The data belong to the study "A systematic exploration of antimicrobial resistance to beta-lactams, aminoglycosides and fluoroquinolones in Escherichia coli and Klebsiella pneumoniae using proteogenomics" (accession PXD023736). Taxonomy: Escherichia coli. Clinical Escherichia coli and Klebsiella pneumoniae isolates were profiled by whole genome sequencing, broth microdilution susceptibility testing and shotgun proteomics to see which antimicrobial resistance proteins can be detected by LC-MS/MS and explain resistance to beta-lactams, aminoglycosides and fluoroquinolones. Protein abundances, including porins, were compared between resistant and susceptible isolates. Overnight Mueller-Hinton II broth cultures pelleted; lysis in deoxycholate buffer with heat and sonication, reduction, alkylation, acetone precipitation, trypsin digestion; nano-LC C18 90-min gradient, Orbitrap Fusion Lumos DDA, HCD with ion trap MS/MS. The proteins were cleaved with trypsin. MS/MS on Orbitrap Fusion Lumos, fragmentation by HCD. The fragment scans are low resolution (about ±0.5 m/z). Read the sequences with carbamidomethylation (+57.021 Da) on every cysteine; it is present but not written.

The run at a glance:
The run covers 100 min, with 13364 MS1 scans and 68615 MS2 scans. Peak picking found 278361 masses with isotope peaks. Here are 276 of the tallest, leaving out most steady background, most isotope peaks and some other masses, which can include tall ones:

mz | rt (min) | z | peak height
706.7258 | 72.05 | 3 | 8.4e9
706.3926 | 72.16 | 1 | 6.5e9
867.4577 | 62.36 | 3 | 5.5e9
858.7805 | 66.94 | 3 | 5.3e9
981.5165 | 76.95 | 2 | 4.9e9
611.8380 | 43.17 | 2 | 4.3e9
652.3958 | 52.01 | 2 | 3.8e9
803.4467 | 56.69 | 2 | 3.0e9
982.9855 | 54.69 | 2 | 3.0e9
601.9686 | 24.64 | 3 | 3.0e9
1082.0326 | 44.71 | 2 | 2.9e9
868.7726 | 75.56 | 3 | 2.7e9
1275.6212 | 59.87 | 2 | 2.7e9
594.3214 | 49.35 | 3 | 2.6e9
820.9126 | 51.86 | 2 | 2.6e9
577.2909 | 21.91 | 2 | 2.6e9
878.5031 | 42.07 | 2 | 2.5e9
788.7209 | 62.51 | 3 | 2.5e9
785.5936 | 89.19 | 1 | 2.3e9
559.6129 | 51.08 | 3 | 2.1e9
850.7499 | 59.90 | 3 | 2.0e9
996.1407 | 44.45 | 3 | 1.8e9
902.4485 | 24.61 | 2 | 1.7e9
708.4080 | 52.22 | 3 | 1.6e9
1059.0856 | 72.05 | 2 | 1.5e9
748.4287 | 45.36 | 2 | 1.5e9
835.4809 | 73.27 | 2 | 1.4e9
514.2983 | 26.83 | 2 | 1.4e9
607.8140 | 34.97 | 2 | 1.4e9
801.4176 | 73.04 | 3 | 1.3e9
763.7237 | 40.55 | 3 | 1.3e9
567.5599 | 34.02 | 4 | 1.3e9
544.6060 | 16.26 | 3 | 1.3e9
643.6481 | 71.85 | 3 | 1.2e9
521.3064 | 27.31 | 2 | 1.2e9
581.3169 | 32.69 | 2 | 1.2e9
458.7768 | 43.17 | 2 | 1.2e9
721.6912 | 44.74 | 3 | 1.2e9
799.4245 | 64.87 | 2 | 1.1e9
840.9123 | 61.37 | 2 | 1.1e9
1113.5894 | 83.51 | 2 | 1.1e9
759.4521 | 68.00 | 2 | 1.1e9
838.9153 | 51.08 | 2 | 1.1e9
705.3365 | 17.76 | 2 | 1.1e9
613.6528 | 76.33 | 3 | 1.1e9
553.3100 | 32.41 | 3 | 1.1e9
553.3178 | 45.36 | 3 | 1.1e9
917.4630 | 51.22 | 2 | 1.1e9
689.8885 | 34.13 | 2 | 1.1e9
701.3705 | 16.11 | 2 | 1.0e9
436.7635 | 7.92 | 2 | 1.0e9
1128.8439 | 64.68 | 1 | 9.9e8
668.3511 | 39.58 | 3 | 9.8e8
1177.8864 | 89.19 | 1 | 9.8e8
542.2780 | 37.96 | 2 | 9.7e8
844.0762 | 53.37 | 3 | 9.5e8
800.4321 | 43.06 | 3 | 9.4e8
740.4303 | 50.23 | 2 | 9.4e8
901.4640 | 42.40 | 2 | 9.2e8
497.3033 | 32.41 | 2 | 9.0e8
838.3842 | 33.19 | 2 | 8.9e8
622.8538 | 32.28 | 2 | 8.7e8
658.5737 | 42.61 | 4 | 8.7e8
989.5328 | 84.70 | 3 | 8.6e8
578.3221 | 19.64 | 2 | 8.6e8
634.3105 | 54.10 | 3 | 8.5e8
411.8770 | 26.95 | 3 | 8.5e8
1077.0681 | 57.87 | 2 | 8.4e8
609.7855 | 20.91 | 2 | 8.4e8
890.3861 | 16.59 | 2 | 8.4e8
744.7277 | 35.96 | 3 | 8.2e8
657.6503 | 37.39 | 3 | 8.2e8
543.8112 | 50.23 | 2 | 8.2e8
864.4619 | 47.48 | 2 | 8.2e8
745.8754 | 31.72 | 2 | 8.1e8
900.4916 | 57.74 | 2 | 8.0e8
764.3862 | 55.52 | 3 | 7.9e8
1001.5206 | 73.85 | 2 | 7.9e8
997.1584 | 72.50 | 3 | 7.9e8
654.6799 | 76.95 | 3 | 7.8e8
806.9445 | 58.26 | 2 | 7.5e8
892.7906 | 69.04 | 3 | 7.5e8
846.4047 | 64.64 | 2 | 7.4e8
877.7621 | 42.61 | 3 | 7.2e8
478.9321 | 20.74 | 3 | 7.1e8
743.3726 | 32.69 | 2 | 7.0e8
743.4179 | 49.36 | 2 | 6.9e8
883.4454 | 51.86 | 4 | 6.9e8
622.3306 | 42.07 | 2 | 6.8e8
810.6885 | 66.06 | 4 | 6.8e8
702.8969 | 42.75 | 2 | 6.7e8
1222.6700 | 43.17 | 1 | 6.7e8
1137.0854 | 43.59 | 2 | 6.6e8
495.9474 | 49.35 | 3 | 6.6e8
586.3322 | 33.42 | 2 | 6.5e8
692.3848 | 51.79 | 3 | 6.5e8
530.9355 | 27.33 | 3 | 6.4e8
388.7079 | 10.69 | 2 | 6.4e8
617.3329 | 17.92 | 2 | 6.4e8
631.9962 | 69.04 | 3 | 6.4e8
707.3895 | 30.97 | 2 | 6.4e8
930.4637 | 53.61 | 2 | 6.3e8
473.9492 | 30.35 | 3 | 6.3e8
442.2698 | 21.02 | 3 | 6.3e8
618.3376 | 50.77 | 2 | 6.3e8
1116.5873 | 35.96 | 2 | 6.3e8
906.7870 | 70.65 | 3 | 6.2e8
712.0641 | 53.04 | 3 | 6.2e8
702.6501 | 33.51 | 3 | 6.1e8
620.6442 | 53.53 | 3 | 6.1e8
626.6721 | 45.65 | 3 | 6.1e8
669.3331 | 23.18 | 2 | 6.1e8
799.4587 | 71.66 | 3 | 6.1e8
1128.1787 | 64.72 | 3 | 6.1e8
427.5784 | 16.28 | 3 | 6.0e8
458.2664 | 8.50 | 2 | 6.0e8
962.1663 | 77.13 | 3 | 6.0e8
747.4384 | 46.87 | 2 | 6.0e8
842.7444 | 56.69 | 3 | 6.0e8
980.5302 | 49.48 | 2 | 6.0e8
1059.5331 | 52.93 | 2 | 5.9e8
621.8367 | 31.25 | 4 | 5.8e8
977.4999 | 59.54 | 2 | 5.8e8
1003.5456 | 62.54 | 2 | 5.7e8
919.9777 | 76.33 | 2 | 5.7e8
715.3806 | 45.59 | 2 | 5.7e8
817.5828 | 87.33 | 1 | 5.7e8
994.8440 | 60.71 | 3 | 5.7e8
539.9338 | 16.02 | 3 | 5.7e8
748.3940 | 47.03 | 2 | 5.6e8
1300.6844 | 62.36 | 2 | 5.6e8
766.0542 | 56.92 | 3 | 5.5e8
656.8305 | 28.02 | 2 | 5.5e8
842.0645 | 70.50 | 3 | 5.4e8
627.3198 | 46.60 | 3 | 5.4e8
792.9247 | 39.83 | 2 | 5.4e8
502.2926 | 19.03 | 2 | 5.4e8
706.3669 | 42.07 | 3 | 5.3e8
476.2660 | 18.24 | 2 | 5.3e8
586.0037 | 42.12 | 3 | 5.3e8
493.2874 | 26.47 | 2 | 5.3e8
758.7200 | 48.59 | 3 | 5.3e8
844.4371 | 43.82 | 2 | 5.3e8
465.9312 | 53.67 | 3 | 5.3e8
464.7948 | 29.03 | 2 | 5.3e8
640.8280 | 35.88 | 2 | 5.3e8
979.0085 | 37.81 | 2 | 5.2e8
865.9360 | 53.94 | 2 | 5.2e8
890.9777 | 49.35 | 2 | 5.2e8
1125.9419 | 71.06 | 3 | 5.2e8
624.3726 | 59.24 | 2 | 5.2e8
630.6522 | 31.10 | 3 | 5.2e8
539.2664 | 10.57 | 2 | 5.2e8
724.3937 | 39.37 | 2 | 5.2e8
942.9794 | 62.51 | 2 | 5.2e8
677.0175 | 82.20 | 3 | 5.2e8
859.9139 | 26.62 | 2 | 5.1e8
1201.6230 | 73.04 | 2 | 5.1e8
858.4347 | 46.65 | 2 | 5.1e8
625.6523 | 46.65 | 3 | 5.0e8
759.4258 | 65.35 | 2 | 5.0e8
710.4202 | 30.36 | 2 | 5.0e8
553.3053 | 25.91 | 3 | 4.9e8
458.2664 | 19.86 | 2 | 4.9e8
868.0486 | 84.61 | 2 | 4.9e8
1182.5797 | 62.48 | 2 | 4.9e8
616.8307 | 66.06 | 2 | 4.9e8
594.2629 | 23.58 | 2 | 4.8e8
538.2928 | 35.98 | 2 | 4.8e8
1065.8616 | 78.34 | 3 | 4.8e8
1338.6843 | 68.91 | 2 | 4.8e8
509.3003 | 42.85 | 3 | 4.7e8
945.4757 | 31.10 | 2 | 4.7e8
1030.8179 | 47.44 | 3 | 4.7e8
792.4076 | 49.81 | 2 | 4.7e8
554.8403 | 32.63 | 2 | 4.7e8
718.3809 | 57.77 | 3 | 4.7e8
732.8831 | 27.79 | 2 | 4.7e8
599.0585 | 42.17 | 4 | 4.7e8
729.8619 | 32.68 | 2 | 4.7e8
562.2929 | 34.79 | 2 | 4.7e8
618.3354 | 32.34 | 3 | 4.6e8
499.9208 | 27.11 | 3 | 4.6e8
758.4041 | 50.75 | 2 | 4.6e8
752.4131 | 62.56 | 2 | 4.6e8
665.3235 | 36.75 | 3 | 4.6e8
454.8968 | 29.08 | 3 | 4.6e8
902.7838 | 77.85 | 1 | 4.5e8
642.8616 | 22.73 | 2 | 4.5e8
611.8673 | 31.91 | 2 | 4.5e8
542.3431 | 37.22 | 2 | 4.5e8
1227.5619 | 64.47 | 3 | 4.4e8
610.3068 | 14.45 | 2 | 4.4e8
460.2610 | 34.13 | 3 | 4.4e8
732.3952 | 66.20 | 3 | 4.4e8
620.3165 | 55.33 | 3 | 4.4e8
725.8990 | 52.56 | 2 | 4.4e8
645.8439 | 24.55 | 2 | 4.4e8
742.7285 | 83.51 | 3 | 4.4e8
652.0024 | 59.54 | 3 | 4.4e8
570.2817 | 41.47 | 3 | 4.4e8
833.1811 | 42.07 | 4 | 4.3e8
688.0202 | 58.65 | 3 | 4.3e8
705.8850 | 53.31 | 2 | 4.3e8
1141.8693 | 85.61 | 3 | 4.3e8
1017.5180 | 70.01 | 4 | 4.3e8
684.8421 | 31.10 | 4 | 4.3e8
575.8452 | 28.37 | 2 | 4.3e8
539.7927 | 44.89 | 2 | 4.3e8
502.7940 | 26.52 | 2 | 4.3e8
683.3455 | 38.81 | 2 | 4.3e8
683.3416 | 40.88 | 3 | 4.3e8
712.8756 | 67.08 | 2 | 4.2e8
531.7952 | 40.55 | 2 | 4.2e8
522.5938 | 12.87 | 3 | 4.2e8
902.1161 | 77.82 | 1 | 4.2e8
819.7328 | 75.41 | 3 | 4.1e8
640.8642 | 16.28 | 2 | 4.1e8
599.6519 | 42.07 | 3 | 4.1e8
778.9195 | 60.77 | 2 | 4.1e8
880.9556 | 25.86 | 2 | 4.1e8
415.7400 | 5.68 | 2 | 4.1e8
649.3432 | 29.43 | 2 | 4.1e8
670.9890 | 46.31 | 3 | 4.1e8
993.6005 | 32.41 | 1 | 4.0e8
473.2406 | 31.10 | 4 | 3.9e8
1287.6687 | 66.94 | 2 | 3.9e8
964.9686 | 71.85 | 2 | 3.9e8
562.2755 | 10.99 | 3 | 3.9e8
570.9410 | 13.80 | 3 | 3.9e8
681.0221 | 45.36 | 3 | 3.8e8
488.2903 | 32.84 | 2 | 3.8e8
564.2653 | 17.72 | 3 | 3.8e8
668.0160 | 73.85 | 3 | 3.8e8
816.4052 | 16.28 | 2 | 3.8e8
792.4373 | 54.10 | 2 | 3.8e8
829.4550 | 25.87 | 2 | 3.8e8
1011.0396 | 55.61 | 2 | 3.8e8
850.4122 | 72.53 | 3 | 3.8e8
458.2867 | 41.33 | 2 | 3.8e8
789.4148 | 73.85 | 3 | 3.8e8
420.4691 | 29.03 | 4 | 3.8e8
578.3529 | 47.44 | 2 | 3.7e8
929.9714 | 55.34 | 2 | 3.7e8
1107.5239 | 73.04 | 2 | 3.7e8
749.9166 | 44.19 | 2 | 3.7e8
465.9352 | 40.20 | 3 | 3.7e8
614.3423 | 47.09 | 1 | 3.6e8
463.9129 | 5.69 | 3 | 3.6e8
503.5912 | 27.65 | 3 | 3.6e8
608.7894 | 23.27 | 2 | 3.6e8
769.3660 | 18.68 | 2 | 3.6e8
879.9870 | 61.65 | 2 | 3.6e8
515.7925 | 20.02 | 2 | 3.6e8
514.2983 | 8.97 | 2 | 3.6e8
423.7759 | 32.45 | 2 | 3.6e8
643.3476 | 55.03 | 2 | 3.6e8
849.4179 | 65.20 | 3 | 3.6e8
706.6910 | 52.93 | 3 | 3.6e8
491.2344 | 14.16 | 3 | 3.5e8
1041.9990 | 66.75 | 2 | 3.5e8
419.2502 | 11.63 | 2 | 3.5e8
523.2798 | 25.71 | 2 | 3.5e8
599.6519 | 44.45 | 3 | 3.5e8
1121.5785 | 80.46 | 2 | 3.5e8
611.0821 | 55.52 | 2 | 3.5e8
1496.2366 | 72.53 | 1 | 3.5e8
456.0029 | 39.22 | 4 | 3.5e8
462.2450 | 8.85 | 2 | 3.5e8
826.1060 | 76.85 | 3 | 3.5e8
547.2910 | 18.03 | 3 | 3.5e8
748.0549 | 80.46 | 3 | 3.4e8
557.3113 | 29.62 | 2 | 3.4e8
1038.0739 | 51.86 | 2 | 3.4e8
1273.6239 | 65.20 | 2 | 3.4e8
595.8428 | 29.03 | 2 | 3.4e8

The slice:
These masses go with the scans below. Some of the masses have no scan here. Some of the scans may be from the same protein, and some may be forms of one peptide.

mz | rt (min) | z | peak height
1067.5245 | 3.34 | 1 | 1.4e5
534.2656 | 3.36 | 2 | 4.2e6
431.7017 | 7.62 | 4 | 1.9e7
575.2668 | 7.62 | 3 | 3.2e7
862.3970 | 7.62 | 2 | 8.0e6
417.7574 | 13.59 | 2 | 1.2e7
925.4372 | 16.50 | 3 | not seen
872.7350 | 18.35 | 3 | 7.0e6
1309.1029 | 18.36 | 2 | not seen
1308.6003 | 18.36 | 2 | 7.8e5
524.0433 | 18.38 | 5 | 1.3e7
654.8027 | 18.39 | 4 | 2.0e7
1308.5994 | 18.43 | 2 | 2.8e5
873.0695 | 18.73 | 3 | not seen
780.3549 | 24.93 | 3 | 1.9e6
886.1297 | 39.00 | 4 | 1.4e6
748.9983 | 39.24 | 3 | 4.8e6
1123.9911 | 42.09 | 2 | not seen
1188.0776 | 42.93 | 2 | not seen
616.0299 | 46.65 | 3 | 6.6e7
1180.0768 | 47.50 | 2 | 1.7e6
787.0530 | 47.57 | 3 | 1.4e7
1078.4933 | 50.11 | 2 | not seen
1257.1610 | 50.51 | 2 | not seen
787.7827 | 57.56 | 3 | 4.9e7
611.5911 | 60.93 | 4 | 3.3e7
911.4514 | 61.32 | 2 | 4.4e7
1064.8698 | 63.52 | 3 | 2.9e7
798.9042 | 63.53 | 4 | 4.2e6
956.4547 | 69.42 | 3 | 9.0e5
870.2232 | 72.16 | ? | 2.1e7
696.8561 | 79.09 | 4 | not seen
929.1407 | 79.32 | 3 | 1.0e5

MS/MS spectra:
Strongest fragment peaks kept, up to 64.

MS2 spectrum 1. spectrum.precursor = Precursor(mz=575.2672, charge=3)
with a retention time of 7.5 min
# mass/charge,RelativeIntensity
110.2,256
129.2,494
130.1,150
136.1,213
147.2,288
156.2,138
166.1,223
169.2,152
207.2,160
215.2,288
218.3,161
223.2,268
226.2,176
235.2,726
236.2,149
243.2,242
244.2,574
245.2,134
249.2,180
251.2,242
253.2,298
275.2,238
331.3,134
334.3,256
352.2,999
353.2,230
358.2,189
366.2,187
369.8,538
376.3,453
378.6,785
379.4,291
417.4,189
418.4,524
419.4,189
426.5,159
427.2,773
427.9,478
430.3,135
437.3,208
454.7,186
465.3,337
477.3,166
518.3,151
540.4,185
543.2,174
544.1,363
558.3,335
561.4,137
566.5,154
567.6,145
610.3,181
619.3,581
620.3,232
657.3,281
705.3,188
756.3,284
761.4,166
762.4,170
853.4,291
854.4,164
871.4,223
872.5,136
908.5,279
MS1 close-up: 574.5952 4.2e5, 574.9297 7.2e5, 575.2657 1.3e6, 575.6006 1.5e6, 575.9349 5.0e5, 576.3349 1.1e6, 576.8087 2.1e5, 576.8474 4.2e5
Peptide candidates: {"VDHIYQDPHTCNPK": "very strong"}
Protein: GDP-mannose 4,6-dehydratase (gmd, P0AC90)
Peak annotations: {"y1": 147.2, "y2": 244.2, "y3": 358.2, "y4": 518.3, "y5": 619.3, "y6": 756.3, "y7": 853.4, "y7++": 427.2, "b2": 215.2, "b3": 352.2, "b4": 465.3, "b7": 871.4, "y1-H2O": 129.2, "y2-H2O": 226.2, "b5-H2O": 610.3, "a4": 437.3, "b6++ or y6++": 378.6, "imm. H": 110.2, "imm. Y": 136.1, "b3 iso1": 353.2, "y5 iso1": 620.3, "y7 iso1": 854.4, "b7 iso1": 872.5}

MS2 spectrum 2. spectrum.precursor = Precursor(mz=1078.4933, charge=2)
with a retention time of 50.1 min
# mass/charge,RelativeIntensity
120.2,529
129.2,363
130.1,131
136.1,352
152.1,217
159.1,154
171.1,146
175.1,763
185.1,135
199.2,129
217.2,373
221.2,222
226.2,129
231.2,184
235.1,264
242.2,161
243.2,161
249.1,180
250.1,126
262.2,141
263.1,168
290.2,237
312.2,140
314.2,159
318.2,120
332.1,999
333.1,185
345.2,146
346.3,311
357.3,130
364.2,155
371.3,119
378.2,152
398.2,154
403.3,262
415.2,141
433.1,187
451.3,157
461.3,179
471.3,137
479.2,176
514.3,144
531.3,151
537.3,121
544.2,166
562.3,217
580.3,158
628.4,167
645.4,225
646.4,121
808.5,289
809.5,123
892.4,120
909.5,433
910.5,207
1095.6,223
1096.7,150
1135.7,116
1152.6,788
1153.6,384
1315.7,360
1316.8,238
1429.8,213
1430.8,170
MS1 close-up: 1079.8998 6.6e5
Peptide candidates: {"TDDFTFNYGWTYNKLDR": "very strong"}
Protein: Outer membrane protein assembly factor BamA (bamA, P0A942)
Peak annotations: {"y1": 175.1, "y2": 290.2, "y3": 403.3, "y4": 531.3, "y5": 645.4, "y6": 808.5, "y7": 909.5, "y8": 1095.6, "y9": 1152.6, "y10": 1315.7, "y11": 1429.8, "b2": 217.2, "b3": 332.1, "b4": 479.2, "b5": 580.3, "y4-NH3": 514.3, "y5-NH3": 628.4, "y7-NH3": 892.4, "b2-H2O": 199.2, "b3-H2O": 314.2, "b4-H2O": 461.3, "b5-H2O": 562.3, "a4": 451.3, "imm. F": 120.2, "imm. Y": 136.1, "imm. W": 159.1, "y5 iso1": 646.4, "y6 iso1": 809.5, "y7 iso1": 910.5, "y8 iso1": 1096.7, "y9 iso1": 1153.6, "y10 iso1": 1316.8, "y11 iso1": 1430.8}

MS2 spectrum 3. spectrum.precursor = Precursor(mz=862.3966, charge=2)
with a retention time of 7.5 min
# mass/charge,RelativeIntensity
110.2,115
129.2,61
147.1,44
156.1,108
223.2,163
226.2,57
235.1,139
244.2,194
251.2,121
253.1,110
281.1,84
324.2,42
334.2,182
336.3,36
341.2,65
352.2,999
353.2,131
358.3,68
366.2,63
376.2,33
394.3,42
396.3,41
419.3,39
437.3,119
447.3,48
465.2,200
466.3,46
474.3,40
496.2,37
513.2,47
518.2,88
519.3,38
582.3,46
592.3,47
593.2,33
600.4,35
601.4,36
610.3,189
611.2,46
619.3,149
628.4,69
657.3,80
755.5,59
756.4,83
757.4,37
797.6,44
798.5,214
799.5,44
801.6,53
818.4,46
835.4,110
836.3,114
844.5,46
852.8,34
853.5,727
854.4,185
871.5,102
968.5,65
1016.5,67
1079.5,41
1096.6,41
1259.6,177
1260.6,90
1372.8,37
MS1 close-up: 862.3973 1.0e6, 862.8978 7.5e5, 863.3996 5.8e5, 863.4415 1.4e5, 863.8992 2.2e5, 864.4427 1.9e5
The same neutral mass as scan 1, at another charge and at about the same time. Recurring here: scan 1's b3, b4, b7, y1, y2, y3, y4 and y5.
Peptide candidates: {"VDHIYQDPHTCNPK": "very strong"}
Protein: GDP-mannose 4,6-dehydratase (gmd, P0AC90)
Peak annotations: {"y1": 147.1, "y2": 244.2, "y3": 358.3, "y4": 518.2, "y5": 619.3, "y9": 1096.6, "y10": 1259.6, "y11": 1372.8, "y12++": 755.5, "b3": 352.2, "b4": 465.2, "b5": 628.4, "b7": 871.5, "y1-H2O": 129.2, "y2-H2O": 226.2, "y3-NH3": 341.2, "y5-H2O": 601.4, "y7-H2O": 835.4, "y7-NH3": 836.3, "y9-NH3": 1079.5, "b3-H2O": 334.2, "b4-H2O": 447.3, "b5-H2O": 610.3, "a3": 324.2, "a4": 437.3, "a5": 600.4, "y6 or b6": 756.4, "imm. H": 110.2, "b3 iso1": 353.2, "b4 iso1": 466.3, "y4 iso1": 519.3, "b5-H2O iso1": 611.2, "y10 iso1": 1260.6}

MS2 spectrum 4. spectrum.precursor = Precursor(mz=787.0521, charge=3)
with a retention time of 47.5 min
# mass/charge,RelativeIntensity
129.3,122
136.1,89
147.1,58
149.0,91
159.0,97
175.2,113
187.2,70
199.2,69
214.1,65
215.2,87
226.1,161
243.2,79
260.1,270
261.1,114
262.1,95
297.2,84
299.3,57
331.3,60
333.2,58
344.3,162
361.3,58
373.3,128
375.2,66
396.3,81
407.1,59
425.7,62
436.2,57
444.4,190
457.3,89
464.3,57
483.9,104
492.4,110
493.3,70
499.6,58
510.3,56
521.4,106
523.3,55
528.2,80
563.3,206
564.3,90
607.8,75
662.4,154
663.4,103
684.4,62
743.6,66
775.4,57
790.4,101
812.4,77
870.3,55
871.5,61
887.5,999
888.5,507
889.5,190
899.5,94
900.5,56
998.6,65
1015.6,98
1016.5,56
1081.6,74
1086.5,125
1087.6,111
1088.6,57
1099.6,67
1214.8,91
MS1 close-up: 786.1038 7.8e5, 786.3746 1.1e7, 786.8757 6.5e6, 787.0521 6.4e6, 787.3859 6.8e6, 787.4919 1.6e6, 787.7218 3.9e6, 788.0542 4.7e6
Peptide candidates: {"AGLGYVHNSLSNMQPQVAMWR": "very strong"}
Protein: Outer membrane protein assembly factor BamA (bamA, P0A942)
Peak annotations: {"y1": 175.2, "y2": 361.3, "y3": 492.4, "y4": 563.3, "y5": 662.4, "y6": 790.4, "y7": 887.5, "y7++": 444.4, "y8": 1015.6, "b2": 129.3, "b4": 299.3, "b8": 812.4, "b9": 899.5, "b11": 1099.6, "b12++": 607.8, "y2-NH3": 344.3, "y8-NH3": 998.6, "b11-H2O": 1081.6, "a9": 871.5, "imm. Y": 136.1, "imm. W": 159.0, "y4 iso1": 564.3, "y7 iso1": 888.5, "b9 iso1": 900.5, "y8 iso1": 1016.5}

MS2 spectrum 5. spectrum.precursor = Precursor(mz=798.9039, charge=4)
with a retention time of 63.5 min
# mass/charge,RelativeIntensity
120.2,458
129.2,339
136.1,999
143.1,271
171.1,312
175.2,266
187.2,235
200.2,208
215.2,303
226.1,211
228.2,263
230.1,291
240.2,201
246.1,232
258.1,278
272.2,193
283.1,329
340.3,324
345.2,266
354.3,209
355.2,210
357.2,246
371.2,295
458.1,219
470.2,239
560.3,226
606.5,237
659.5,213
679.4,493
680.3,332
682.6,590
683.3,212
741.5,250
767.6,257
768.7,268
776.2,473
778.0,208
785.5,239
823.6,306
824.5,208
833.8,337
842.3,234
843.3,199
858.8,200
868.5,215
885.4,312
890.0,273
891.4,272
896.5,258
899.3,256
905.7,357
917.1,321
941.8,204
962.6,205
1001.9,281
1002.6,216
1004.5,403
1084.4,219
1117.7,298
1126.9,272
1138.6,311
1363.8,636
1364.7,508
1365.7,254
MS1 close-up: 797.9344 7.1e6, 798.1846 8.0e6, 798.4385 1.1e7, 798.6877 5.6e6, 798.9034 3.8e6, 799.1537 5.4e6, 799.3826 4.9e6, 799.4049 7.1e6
Peptide candidates: {"FYQASTSELYGLVQEIPQKETTPFYPR": "strong"}
Protein: GDP-mannose 4,6-dehydratase (gmd, P0AC90)
Peak annotations: {"y1": 175.2, "y2": 272.2, "y5": 679.4, "y5++": 340.3, "y9": 1138.6, "y11": 1363.8, "y11++": 682.6, "y15++": 917.1, "y17++": 1001.9, "b7": 785.5, "b8-H2O": 896.5, "a2": 283.1, "b15++ or y14-H2O++": 858.8, "imm. F": 120.2, "imm. Y": 136.1, "y11 iso1": 1364.7}

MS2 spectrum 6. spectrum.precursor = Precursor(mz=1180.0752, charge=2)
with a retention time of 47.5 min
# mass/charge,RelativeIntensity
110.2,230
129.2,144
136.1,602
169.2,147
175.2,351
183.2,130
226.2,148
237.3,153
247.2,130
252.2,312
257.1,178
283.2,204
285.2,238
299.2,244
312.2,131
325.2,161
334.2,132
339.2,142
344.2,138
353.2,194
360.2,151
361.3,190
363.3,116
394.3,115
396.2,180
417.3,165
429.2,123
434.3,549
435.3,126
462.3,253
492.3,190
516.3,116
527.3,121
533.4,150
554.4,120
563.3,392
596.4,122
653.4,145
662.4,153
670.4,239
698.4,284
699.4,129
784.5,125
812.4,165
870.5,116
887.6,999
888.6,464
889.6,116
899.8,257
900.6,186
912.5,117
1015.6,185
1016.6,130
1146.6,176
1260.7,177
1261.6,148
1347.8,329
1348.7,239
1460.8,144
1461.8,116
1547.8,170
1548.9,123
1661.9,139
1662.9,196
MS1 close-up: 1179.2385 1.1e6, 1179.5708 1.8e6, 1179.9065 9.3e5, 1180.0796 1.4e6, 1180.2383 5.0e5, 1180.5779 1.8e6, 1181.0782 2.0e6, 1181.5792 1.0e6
Same neutral mass as scan 4, in a different charge state and at about the same time. Recurring here: scan 4's b8, y1, y2, y3, y4, y5, y7 and y8.
Peptide candidates: {"AGLGYVHNSLSNMQPQVAMWR": "very strong"}
Protein: Outer membrane protein assembly factor BamA (bamA, P0A942)
Peak annotations: {"y1": 175.2, "y2": 361.3, "y3": 492.3, "y4": 563.3, "y5": 662.4, "y7": 887.6, "y8": 1015.6, "y9": 1146.6, "y10": 1260.7, "y11": 1347.8, "y12": 1460.8, "y13": 1547.8, "y14": 1661.9, "b2": 129.2, "b4": 299.2, "b5": 462.3, "b7": 698.4, "b8": 812.4, "y2-NH3": 344.2, "y7-NH3": 870.5, "a5": 434.3, "a6": 533.4, "a7": 670.4, "a8": 784.5, "imm. H": 110.2, "imm. Y": 136.1, "b7 iso1": 699.4, "y7 iso1": 888.6, "y8 iso1": 1016.6, "y10 iso1": 1261.6, "y11 iso1": 1348.7, "y12 iso1": 1461.8, "y13 iso1": 1548.9}

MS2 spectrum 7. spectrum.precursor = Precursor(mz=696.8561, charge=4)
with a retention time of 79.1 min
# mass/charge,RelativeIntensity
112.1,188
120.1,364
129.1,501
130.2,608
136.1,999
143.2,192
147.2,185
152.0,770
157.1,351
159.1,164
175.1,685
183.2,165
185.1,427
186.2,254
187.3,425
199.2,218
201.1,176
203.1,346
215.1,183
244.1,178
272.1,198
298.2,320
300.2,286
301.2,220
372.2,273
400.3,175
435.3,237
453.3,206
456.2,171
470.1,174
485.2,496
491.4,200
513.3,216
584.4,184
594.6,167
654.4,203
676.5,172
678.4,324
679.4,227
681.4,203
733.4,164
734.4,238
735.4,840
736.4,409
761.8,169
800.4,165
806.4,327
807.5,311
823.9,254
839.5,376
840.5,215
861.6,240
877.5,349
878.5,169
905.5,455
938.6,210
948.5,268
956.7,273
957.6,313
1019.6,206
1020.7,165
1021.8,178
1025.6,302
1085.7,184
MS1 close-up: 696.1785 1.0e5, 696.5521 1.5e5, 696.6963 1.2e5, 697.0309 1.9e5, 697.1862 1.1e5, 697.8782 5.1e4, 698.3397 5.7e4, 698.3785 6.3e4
Peptide candidates: {"TTIADIEKGLEDFYYSVGKYSASVK": "very strong"}
Protein: Outer membrane protein assembly factor BamA (bamA, P0A942)
Peak annotations: {"y1": 147.2, "y5": 491.4, "y6": 654.4, "y8": 839.5, "y9": 938.6, "y10": 1025.6, "y12++": 676.5, "y19++": 1085.7, "y21+++": 800.4, "y22+++": 823.9, "y23+++": 861.6, "b2": 203.1, "y1-H2O": 129.1, "b2-H2O": 185.1, "a2": 175.1, "imm. F": 120.1, "imm. Y": 136.1, "y8 iso1": 840.5}

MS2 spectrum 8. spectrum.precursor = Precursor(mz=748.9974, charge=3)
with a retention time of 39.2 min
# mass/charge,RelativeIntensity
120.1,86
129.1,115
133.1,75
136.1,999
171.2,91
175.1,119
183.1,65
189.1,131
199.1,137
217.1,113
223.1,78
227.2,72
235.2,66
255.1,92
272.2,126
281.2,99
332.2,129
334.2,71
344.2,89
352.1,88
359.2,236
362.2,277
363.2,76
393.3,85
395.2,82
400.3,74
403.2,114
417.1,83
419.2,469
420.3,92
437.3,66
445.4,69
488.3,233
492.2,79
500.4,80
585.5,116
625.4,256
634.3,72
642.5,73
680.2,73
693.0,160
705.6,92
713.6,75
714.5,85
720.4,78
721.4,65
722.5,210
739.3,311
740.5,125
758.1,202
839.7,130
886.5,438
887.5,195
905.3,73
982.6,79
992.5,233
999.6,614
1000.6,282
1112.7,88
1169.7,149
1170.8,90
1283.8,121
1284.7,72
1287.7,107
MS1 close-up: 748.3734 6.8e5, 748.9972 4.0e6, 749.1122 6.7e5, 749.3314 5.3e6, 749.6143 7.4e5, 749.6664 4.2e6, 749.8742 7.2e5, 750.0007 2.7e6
Peptide candidates: {"ESYGMYACNGILFNHESPR": "very strong"}
Protein: GDP-mannose 4,6-dehydratase (gmd, P0AC90)
Peak annotations: {"y1": 175.1, "y2": 272.2, "y3": 359.2, "y4": 488.3, "y5": 625.4, "y6": 739.3, "y7": 886.5, "y8": 999.6, "y8++": 500.4, "y9": 1112.7, "y10": 1169.7, "y10++": 585.5, "y11": 1283.8, "y11++": 642.5, "y12++": 722.5, "y13++": 758.1, "y14++": 839.7, "b2": 217.1, "b4": 437.3, "y2-NH3": 255.1, "y8-NH3": 982.6, "b2-H2O": 199.1, "b3-H2O": 362.2, "b4-H2O": 419.2, "a2": 189.1, "a3": 352.1, "imm. F": 120.1, "imm. Y": 136.1, "b3-H2O iso1": 363.2, "b4-H2O iso1": 420.3, "y6 iso1": 740.5, "y7 iso1": 887.5, "y8 iso1": 1000.6, "y10 iso1": 1170.8, "y11 iso1": 1284.7}

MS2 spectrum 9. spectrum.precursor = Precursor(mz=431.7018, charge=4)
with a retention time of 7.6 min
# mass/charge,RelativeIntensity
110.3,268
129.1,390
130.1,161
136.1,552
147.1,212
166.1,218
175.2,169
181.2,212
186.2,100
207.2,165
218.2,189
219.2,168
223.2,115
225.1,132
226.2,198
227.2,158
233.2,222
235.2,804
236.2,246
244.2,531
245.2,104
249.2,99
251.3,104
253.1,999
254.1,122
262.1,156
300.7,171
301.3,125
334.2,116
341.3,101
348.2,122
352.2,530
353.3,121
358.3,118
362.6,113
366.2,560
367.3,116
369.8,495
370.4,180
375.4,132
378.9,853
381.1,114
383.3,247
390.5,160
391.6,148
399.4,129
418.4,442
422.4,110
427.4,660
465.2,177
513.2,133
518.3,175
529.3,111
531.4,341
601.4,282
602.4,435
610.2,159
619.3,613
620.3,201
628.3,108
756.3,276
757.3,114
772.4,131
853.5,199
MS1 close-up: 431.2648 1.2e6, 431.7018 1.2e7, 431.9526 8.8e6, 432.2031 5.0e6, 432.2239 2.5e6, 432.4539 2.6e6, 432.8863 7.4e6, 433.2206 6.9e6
Same neutral mass as scan 3, at another charge and at about the same time. Shared peaks include scan 3's b3, b4, b5, y1, y2, y3, y4 and y5.
Peptide candidates: {"VDHIYQDPHTCNPK": "very strong"}
Protein: GDP-mannose 4,6-dehydratase (gmd, P0AC90)
Peak annotations: {"y1": 147.1, "y2": 244.2, "y3": 358.3, "y4": 518.3, "y5": 619.3, "y7": 853.5, "y9+++": 366.2, "b3": 352.2, "b4": 465.2, "b4++": 233.2, "b5": 628.3, "y1-H2O": 129.1, "y2-H2O": 226.2, "y3-NH3": 341.3, "b3-H2O": 334.2, "b6++ or y6++": 378.9, "y6 or b6": 756.3, "imm. H": 110.3, "imm. Y": 136.1, "b3 iso1": 353.3, "y5 iso1": 620.3}

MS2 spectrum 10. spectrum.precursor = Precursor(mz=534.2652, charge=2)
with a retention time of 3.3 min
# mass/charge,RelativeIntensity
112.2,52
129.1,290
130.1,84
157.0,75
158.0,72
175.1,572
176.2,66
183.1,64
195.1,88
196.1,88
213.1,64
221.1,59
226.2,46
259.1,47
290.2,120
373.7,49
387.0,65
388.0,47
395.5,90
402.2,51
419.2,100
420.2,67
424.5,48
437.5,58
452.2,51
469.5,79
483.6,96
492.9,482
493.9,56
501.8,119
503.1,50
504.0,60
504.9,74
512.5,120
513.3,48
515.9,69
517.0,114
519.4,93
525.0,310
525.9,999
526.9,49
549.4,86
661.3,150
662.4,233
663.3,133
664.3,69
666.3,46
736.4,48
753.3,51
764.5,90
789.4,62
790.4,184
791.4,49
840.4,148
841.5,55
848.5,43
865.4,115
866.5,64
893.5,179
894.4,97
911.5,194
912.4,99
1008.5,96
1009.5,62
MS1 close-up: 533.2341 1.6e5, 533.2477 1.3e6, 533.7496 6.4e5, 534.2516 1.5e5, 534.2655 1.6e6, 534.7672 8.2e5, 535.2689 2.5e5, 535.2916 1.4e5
Peptide candidates: {"RASSFNTER": "very strong"}
Protein: GDP-mannose 4,6-dehydratase (gmd, P0AC90)
Peak annotations: {"y1": 175.1, "y4": 519.4, "y5": 666.3, "y6": 753.3, "y7": 840.4, "y8": 911.5, "b4": 402.2, "b5": 549.4, "b7": 764.5, "b8": 893.5, "a1": 129.1, "a8": 865.4, "precursor-H2O++": 525.0, "y7 iso1": 841.5, "y8 iso1": 912.4}

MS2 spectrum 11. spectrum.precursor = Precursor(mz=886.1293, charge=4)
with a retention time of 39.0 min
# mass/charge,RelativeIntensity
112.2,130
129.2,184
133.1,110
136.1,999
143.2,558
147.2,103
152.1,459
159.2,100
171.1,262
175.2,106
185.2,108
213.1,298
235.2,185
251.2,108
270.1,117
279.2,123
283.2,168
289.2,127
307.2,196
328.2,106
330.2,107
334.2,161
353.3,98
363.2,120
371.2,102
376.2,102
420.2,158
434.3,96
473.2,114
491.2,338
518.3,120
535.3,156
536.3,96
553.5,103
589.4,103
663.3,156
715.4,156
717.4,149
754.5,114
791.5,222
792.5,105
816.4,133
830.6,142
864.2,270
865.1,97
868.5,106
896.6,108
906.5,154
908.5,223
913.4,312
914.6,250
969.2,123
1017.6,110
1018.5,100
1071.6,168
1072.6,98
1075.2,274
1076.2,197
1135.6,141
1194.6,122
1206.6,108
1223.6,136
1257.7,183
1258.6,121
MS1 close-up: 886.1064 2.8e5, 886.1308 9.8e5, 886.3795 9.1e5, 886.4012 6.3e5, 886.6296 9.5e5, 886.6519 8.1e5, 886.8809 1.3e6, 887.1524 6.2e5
Peptide candidates: {"AVYFPHQASNYDPDYDYECATQDGAKDLCK": "very strong"}
Protein: Outer membrane protein assembly factor BamA (bamA, P0A942)
Peak annotations: {"y1": 147.2, "y2": 307.2, "y3": 420.2, "y4": 535.3, "y5": 663.3, "y7": 791.5, "y8": 906.5, "y10": 1135.6, "y11": 1206.6, "y16++": 969.2, "y18++": 1075.2, "b2": 171.1, "b3": 334.2, "b6": 715.4, "y1-H2O": 129.2, "y2-H2O": 289.2, "y6-NH3": 717.4, "b8-H2O": 896.6, "a2": 143.2, "y17-H2O++ or y9-NH3": 1017.6, "imm. Y": 136.1, "y7 iso1": 792.5}

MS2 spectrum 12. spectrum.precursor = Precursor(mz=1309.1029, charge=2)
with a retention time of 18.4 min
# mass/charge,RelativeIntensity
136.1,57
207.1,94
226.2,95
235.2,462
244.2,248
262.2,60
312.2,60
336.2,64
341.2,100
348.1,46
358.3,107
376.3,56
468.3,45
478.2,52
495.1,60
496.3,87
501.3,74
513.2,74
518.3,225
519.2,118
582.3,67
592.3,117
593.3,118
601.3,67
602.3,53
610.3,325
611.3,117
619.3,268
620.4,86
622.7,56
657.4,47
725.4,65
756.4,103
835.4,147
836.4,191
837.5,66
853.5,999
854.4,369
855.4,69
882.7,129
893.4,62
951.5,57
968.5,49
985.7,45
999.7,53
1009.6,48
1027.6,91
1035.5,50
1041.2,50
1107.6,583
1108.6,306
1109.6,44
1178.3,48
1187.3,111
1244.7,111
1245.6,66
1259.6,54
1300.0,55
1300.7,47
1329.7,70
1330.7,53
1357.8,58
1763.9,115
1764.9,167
Peptide candidates: {"ASSFNTERVDHIYQDPHTCNPK picked at isotope +1": "very strong"}
Protein: GDP-mannose 4,6-dehydratase (gmd, P0AC90)
Peak annotations: {"y2": 244.2, "y3": 358.3, "y4": 518.3, "y5": 619.3, "y6": 756.4, "y7": 853.5, "y8": 968.5, "y10": 1259.6, "b8": 893.4, "b10": 1107.6, "b11": 1244.7, "b12": 1357.8, "b15": 1763.9, "b15++": 882.7, "b17++": 999.7, "b20++": 1187.3, "y2-H2O": 226.2, "y3-NH3": 341.2, "y4-NH3": 501.3, "y5-H2O": 601.3, "y7-H2O": 835.4, "y7-NH3": 836.4, "y8-NH3": 951.5, "b4-NH3": 376.3, "a12": 1329.7, "imm. Y": 136.1, "y5 iso1": 620.4, "y7-NH3 iso1": 837.5, "y7 iso1": 854.4, "b10 iso1": 1108.6, "b11 iso1": 1245.6}

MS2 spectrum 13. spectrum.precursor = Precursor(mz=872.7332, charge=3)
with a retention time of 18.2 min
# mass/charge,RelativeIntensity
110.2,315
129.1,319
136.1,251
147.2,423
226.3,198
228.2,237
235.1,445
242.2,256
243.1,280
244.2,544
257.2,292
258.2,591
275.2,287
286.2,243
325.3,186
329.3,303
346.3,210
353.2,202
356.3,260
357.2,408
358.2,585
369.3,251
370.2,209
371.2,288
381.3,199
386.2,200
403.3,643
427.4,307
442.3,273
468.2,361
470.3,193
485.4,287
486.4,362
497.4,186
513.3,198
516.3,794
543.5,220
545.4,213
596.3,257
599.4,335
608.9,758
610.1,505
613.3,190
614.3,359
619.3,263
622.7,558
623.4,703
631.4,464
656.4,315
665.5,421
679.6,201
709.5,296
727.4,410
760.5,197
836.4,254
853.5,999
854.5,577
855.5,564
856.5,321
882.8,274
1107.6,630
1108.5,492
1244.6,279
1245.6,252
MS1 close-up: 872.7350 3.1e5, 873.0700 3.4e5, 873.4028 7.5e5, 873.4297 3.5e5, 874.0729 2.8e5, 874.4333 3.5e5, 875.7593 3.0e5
Against scan 1, this peptide measures about 892.40 Da heavier. The peaks in common include scan 1's y1, y2, y3, y5, y7 and y7++. Shifted by that mass: scan 1's b2 to 1107.6 (b10 here), b3 to 1244.6 (b11 here).
Peptide candidates: {"ASSFNTERVDHIYQDPHTCNPK": "strong"}
Protein: GDP-mannose 4,6-dehydratase (gmd, P0AC90)
Peak annotations: {"y1": 147.2, "y2": 244.2, "y3": 358.2, "y5": 619.3, "y7": 853.5, "y7++": 427.4, "b7++": 369.3, "b10": 1107.6, "b11": 1244.6, "b11++": 622.7, "b12++": 679.6, "b15++": 882.8, "y1-H2O": 129.1, "y2-H2O": 226.3, "y7-NH3": 836.4, "b3-H2O": 228.2, "imm. H": 110.2, "imm. Y": 136.1, "y7 iso1": 854.5, "b10 iso1": 1108.5, "b11 iso1": 1245.6}

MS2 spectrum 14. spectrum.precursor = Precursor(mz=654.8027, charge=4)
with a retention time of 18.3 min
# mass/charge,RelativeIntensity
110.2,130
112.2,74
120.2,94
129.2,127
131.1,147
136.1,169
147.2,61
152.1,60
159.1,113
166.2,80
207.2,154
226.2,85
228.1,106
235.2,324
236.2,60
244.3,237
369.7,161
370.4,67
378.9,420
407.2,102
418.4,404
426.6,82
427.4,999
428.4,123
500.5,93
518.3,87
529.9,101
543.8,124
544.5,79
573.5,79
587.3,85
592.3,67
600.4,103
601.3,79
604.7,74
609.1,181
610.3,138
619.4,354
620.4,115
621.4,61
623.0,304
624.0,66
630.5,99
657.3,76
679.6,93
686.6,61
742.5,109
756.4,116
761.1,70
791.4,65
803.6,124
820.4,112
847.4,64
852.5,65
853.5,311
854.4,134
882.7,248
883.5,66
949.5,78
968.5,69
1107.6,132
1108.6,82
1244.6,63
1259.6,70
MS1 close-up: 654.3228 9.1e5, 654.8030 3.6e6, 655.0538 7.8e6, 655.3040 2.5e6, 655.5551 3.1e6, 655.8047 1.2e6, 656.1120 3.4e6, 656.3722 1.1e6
The same neutral mass as scan 13, at another charge and at about the same time. The peaks in common include that scan's b11++, b12++, b15++, y1, y2, y5, y7 and y7++.
Peptide candidates: {"ASSFNTERVDHIYQDPHTCNPK": "very strong"}
Protein: GDP-mannose 4,6-dehydratase (gmd, P0AC90)
Peak annotations: {"y1": 147.2, "y2": 244.3, "y4": 518.3, "y5": 619.4, "y6": 756.4, "y6++": 378.9, "y7": 853.5, "y7++": 427.4, "y8": 968.5, "y10": 1259.6, "y10++": 630.5, "y20+++": 820.4, "b2": 159.1, "b10": 1107.6, "b11": 1244.6, "b11++": 623.0, "b12++": 679.6, "b13++": 761.1, "b15++": 882.7, "y1-H2O": 129.2, "y2-H2O": 226.2, "b3-H2O": 228.1, "a2": 131.1, "imm. H": 110.2, "imm. F": 120.2, "imm. Y": 136.1, "y5 iso1": 620.4, "y7 iso1": 854.4, "b10 iso1": 1108.6}

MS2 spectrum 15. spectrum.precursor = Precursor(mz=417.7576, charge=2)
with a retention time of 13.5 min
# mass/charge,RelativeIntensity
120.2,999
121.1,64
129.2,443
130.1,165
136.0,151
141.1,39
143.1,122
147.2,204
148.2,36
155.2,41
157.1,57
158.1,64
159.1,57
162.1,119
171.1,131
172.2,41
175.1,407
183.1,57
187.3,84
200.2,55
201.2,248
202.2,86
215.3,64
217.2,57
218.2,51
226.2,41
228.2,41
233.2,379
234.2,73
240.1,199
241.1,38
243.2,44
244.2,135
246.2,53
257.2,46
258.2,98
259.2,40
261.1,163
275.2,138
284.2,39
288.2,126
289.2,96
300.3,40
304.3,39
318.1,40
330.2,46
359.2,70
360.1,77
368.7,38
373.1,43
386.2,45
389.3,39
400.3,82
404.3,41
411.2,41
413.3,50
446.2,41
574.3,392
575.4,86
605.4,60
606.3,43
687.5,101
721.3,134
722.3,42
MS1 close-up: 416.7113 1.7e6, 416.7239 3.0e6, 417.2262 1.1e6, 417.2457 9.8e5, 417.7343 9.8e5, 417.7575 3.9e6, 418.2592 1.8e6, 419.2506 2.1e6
Peptide candidates: {"FLGLEKK": "very strong"}
Protein: GDP-mannose 4,6-dehydratase (gmd, P0AC90)
Peak annotations: {"y1": 147.2, "y2": 275.2, "y3": 404.3, "y5": 574.3, "y5++": 288.2, "y6": 687.5, "b2": 261.1, "b3": 318.1, "y1-H2O": 129.2, "y2-H2O": 257.2, "y2-NH3": 258.2, "y3-H2O": 386.2, "b2-H2O": 243.2, "b4-H2O": 413.3, "a2": 233.2, "y5 iso1": 575.4}

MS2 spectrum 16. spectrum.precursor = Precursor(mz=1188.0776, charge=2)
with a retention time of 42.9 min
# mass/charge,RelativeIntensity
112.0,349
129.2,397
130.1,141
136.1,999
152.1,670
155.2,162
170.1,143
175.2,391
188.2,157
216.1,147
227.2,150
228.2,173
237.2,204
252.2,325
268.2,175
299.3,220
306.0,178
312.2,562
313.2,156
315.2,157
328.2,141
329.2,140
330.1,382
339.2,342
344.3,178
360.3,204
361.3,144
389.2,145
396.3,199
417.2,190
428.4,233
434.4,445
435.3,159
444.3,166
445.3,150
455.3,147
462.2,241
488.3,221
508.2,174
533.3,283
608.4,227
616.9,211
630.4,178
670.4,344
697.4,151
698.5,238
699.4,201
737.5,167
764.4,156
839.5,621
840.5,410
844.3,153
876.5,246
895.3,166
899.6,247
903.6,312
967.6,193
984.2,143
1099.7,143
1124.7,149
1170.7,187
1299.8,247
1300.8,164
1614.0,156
Relative to scan 6, the neutral mass is about 16.00 Da heavier. Shared peaks include that scan's b2, b4, b5, b7 and y1. Moved by the same mass: scan 6's y3 to 508.2, y7 to 903.6.
Peptide candidates: {"AGLGYVHNSLSNMQPQVAM(+15.99)WR": "strong"}
Protein: Outer membrane protein assembly factor BamA (bamA, P0A942)
Peak annotations: {"y1": 175.2, "y3": 508.2, "y7": 903.6, "y14++": 839.5, "b2": 129.2, "b4": 299.3, "b5": 462.2, "b7": 698.5, "b9": 899.6, "b11": 1099.7, "y2-NH3": 344.3, "b5-H2O": 444.3, "a5": 434.4, "a6": 533.3, "a7": 670.4, "imm. Y": 136.1}

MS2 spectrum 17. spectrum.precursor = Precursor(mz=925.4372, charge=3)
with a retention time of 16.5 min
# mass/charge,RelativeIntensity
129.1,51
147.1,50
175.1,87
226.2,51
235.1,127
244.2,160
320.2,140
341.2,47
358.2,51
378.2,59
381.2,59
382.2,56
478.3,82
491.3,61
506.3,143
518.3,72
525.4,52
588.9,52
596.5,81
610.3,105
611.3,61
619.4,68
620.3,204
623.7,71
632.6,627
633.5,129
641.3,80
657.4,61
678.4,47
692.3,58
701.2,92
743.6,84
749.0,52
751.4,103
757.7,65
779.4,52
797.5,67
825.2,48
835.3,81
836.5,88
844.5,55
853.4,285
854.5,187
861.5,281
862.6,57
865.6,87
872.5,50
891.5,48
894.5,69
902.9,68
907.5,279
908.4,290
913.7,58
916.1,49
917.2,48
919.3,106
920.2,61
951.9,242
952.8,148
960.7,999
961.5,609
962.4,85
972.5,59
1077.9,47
Peptide candidates: {"RASSFNTERVDHIYQDPHTCNPK picked at isotope +2": "strong"}
Protein: GDP-mannose 4,6-dehydratase (gmd, P0AC90)
Peak annotations: {"y1": 147.1, "y2": 244.2, "y3": 358.2, "y4": 518.3, "y5": 619.4, "y7": 853.4, "b9++": 525.4, "b11++": 632.6, "b12++": 701.2, "b15++": 902.9, "b16++": 960.7, "y2-H2O": 226.2, "y3-NH3": 341.2, "y7-H2O": 835.3, "y7-NH3": 836.5, "b16-NH3++ or b16-H2O++": 951.9, "y7 iso1": 854.5}

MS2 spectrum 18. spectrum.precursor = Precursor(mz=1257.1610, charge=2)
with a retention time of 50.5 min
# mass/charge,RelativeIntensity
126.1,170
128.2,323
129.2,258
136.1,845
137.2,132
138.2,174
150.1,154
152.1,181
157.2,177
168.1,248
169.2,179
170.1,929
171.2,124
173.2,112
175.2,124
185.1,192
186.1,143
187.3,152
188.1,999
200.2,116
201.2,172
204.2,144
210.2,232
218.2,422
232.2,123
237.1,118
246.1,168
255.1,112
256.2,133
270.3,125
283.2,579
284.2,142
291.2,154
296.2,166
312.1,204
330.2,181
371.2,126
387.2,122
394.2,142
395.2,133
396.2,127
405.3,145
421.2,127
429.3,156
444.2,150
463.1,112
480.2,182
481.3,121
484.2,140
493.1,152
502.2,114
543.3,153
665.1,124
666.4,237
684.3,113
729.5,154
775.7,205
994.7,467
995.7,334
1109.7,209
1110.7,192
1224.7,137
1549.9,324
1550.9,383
Peptide candidates: {"VTLDTATYVPIDDDHKWVVLGR": "very strong"}
Protein: Outer membrane protein assembly factor BamA (bamA, P0A942)
Peak annotations: {"y1": 175.2, "y2": 232.2, "y4": 444.2, "y5": 543.3, "y6": 729.5, "y8": 994.7, "y9": 1109.7, "y10": 1224.7, "y13": 1549.9, "y13++": 775.7, "b2": 201.2, "b4": 429.3, "y1-H2O": 157.2, "b3-H2O": 296.2, "b7-H2O": 684.3, "a2": 173.2, "a5": 502.2, "imm. Y": 136.1, "y8 iso1": 995.7, "y13 iso1": 1550.9}

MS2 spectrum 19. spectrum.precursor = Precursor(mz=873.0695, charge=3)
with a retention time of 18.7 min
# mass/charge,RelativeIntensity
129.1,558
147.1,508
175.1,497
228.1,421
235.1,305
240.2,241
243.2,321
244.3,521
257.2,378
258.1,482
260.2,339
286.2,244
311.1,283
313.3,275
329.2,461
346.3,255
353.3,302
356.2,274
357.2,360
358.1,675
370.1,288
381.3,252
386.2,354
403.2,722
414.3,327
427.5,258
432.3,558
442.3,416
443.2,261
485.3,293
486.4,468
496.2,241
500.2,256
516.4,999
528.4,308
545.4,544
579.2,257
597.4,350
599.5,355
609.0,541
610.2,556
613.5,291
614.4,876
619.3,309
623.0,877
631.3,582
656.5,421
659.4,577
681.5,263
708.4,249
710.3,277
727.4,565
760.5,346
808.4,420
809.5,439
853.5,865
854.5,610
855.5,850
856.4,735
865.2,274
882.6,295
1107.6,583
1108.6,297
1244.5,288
Peptide candidates: {"ASSFNTERVDHIYQDPHTCNPK picked at isotope +1": "strong"}
Protein: GDP-mannose 4,6-dehydratase (gmd, P0AC90)
Peak annotations: {"y1": 147.1, "y2": 244.3, "y3": 358.1, "y5": 619.3, "y7": 853.5, "y7++": 427.5, "b10": 1107.6, "b11": 1244.5, "b11++": 623.0, "b15++": 882.6, "y4-H2O": 500.2, "b3-H2O": 228.1, "y7 iso1": 854.5, "b10 iso1": 1108.6}

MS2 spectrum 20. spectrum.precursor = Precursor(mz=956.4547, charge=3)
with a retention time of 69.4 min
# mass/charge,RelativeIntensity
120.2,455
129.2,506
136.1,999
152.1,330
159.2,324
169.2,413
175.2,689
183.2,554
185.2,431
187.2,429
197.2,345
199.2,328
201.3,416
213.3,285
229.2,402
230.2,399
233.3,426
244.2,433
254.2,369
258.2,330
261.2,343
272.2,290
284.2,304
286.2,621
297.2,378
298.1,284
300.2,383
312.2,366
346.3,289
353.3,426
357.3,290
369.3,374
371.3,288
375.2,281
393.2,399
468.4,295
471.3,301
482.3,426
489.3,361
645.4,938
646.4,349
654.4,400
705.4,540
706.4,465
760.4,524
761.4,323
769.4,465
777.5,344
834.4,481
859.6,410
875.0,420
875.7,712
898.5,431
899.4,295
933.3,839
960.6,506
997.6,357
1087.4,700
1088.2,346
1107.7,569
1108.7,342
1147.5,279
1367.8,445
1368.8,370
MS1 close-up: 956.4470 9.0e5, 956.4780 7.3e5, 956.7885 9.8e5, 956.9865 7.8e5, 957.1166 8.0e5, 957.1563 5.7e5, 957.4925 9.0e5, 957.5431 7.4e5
Peptide candidates: {"NDYQTYAELSVTNPYFTVDGVSLGGR picked at isotope +1": "moderate", "NDYQTYAELSVTN(+0.98)PYFTVDGVSLGGR": "very weak", "NDYQ(+0.98)TYAELSVTNPYFTVDGVSLGGR": "very weak"}
A deamidated peptide is hard to tell from a heavier isotope of the unmodified one.
Protein: Outer membrane protein assembly factor BamA (bamA, P0A942)
Peak annotations for the first candidate: {"y1": 175.2, "y5": 489.3, "y7": 645.4, "y8": 760.4, "y9": 859.6, "y10": 960.6, "y11": 1107.7, "y13": 1367.8, "b3": 393.2, "y3-NH3": 272.2, "b3-H2O": 375.2, "imm. F": 120.2, "imm. Y": 136.1, "y7 iso1": 646.4, "y8 iso1": 761.4, "y11 iso1": 1108.7, "y13 iso1": 1368.8}

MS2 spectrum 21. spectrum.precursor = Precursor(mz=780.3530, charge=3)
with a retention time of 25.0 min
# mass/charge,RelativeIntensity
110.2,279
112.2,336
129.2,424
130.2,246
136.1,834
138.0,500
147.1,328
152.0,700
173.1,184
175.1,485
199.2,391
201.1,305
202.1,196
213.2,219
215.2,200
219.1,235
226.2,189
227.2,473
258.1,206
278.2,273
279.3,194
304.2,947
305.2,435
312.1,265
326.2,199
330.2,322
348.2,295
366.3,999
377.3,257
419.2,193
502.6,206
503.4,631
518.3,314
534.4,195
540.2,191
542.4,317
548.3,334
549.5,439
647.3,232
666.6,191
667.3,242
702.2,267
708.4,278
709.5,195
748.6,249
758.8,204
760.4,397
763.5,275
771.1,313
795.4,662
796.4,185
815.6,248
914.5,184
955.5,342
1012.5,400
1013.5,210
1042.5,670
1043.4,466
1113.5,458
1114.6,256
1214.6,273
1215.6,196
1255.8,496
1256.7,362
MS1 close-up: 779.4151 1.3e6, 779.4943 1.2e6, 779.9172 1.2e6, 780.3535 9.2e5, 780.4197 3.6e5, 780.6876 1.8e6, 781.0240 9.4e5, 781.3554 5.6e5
Peptide candidates: {"DIHPKYEEITASCSCGNVMK": "very strong"}
Protein: Large ribosomal subunit protein bL31 (rpmE, P0A7N0)
Peak annotations: {"y1": 147.1, "y2": 278.2, "y3": 377.3, "y5": 548.3, "y6": 708.4, "y7": 795.4, "y8": 955.5, "y9": 1042.5, "y10": 1113.5, "y11": 1214.6, "b3": 366.3, "b8": 1012.5, "y1-H2O": 129.2, "b3-H2O": 348.2, "a2": 201.1, "imm. H": 110.2, "imm. Y": 136.1, "y7 iso1": 796.4, "b8 iso1": 1013.5, "y9 iso1": 1043.4, "y10 iso1": 1114.6, "y11 iso1": 1215.6}

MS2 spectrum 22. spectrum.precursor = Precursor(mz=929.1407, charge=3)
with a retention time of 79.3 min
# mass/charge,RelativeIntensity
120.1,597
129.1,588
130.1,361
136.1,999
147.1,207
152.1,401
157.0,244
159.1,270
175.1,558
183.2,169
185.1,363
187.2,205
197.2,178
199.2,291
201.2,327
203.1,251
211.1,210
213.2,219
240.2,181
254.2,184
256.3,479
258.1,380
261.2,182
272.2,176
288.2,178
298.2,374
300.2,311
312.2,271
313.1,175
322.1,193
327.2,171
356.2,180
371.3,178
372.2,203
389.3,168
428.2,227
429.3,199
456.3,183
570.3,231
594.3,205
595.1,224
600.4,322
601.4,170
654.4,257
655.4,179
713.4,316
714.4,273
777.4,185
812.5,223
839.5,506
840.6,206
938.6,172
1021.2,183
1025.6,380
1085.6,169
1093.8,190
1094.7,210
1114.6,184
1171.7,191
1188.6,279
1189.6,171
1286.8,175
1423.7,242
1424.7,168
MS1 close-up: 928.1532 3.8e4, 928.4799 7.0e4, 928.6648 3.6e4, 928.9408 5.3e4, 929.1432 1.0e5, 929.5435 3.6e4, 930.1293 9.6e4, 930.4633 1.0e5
Peptide candidates: {"TTIADIEKGLEDFYYSVGKYSASVK picked at isotope +1": "strong"}
Protein: Outer membrane protein assembly factor BamA (bamA, P0A942)
Peak annotations: {"y1": 147.1, "y6": 654.4, "y8": 839.5, "y9": 938.6, "y10": 1025.6, "y11": 1188.6, "y11++": 595.1, "y18++": 1021.2, "y19++": 1085.6, "b2": 203.1, "b11": 1171.7, "y1-H2O": 129.1, "b2-H2O": 185.1, "b3-H2O": 298.2, "a2": 175.1, "a3": 288.2, "imm. F": 120.1, "imm. Y": 136.1, "y8 iso1": 840.6, "y11 iso1": 1189.6}

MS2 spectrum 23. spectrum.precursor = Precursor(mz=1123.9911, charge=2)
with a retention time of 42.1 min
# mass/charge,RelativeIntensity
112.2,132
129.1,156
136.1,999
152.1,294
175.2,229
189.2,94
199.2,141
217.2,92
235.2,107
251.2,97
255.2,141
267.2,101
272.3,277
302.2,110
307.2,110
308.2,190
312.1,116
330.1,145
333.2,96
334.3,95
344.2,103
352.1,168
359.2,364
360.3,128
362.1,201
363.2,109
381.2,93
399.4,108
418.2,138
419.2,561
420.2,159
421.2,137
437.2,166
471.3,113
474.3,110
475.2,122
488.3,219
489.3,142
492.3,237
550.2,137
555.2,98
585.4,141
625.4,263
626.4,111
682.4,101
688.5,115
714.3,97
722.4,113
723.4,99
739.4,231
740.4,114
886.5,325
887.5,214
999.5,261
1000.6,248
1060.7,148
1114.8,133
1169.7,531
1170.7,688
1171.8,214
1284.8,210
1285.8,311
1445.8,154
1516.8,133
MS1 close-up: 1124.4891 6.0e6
Peptide candidates: {"ESYGMYACN(+0.98)GILFNHESPR picked at isotope +1": "strong"}
Protein: GDP-mannose 4,6-dehydratase (gmd, P0AC90)
Peak annotations: {"y1": 175.2, "y2": 272.3, "y3": 359.2, "y4": 488.3, "y5": 625.4, "y6": 739.4, "y7": 886.5, "y8": 999.5, "y10": 1169.7, "y10++": 585.4, "y11": 1284.8, "b2": 217.2, "b4": 437.2, "y2-NH3": 255.2, "y4-NH3": 471.3, "y6-NH3": 722.4, "b2-H2O": 199.2, "b3-H2O": 362.1, "b4-H2O": 419.2, "b5-H2O": 550.2, "a2": 189.2, "a3": 352.1, "precursor-H2O++": 1114.8, "imm. Y": 136.1, "y3 iso1": 360.3, "b4-H2O iso1": 420.2, "y5 iso1": 626.4, "y6 iso1": 740.4, "y7 iso1": 887.5}

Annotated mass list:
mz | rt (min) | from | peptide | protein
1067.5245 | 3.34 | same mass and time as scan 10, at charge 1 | RASSFNTER | gmd
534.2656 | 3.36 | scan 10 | RASSFNTER | gmd
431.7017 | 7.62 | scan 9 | VDHIYQDPHTCNPK | gmd
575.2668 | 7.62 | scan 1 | VDHIYQDPHTCNPK | gmd
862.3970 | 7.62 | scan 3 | VDHIYQDPHTCNPK | gmd
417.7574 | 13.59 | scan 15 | FLGLEKK | gmd
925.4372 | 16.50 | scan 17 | RASSFNTERVDHIYQDPHTCNPK picked at isotope +2 | gmd
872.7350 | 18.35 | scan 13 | ASSFNTERVDHIYQDPHTCNPK | gmd
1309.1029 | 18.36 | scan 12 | ASSFNTERVDHIYQDPHTCNPK picked at isotope +1 | gmd
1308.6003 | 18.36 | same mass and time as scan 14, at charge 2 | ASSFNTERVDHIYQDPHTCNPK | gmd
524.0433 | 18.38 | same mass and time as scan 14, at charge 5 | ASSFNTERVDHIYQDPHTCNPK | gmd
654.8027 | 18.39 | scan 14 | ASSFNTERVDHIYQDPHTCNPK | gmd
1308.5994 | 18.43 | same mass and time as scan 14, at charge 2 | ASSFNTERVDHIYQDPHTCNPK | gmd
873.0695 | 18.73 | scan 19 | ASSFNTERVDHIYQDPHTCNPK picked at isotope +1 | gmd
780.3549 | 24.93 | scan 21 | DIHPKYEEITASCSCGNVMK | rpmE
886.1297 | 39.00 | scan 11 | AVYFPHQASNYDPDYDYECATQDGAKDLCK | bamA
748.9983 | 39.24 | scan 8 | ESYGMYACNGILFNHESPR | gmd
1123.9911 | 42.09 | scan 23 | ESYGMYACN(+0.98)GILFNHESPR picked at isotope +1 | gmd
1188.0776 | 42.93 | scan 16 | AGLGYVHNSLSNMQPQVAM(+15.99)WR | bamA
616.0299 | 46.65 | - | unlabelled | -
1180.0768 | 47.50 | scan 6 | AGLGYVHNSLSNMQPQVAMWR | bamA
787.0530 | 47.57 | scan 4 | AGLGYVHNSLSNMQPQVAMWR | bamA
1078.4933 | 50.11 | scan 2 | TDDFTFNYGWTYNKLDR | bamA
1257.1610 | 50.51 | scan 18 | VTLDTATYVPIDDDHKWVVLGR | bamA
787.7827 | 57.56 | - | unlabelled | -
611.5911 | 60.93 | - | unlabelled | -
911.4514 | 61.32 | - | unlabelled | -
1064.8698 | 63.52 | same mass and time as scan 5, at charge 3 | FYQASTSELYGLVQEIPQKETTPFYPR | gmd
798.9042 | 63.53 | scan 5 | FYQASTSELYGLVQEIPQKETTPFYPR | gmd
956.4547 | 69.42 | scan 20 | NDYQTYAELSVTNPYFTVDGVSLGGR picked at isotope +1 (uncertain) | bamA
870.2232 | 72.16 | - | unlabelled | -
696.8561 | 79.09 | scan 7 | TTIADIEKGLEDFYYSVGKYSASVK | bamA
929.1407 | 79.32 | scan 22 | TTIADIEKGLEDFYYSVGKYSASVK picked at isotope +1 | bamA

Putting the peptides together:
- Scans 1, 3, 5, 8, 9, 10, 12, 13, 14, 15, 17, 19 and 23: 7 peptides of GDP-mannose 4,6-dehydratase (gmd, P0AC90). These scans cover residues 35-57, 119-125, 128-154 and 173-191 of its 373 residues.
- Scans 2, 4, 6, 7, 11, 16, 18, 20 and 22: 6 peptides of Outer membrane protein assembly factor BamA (bamA, P0A942). These scans cover residues 128-152, 463-488, 527-547, 567-583, 611-632 and 672-701 of its 810 residues.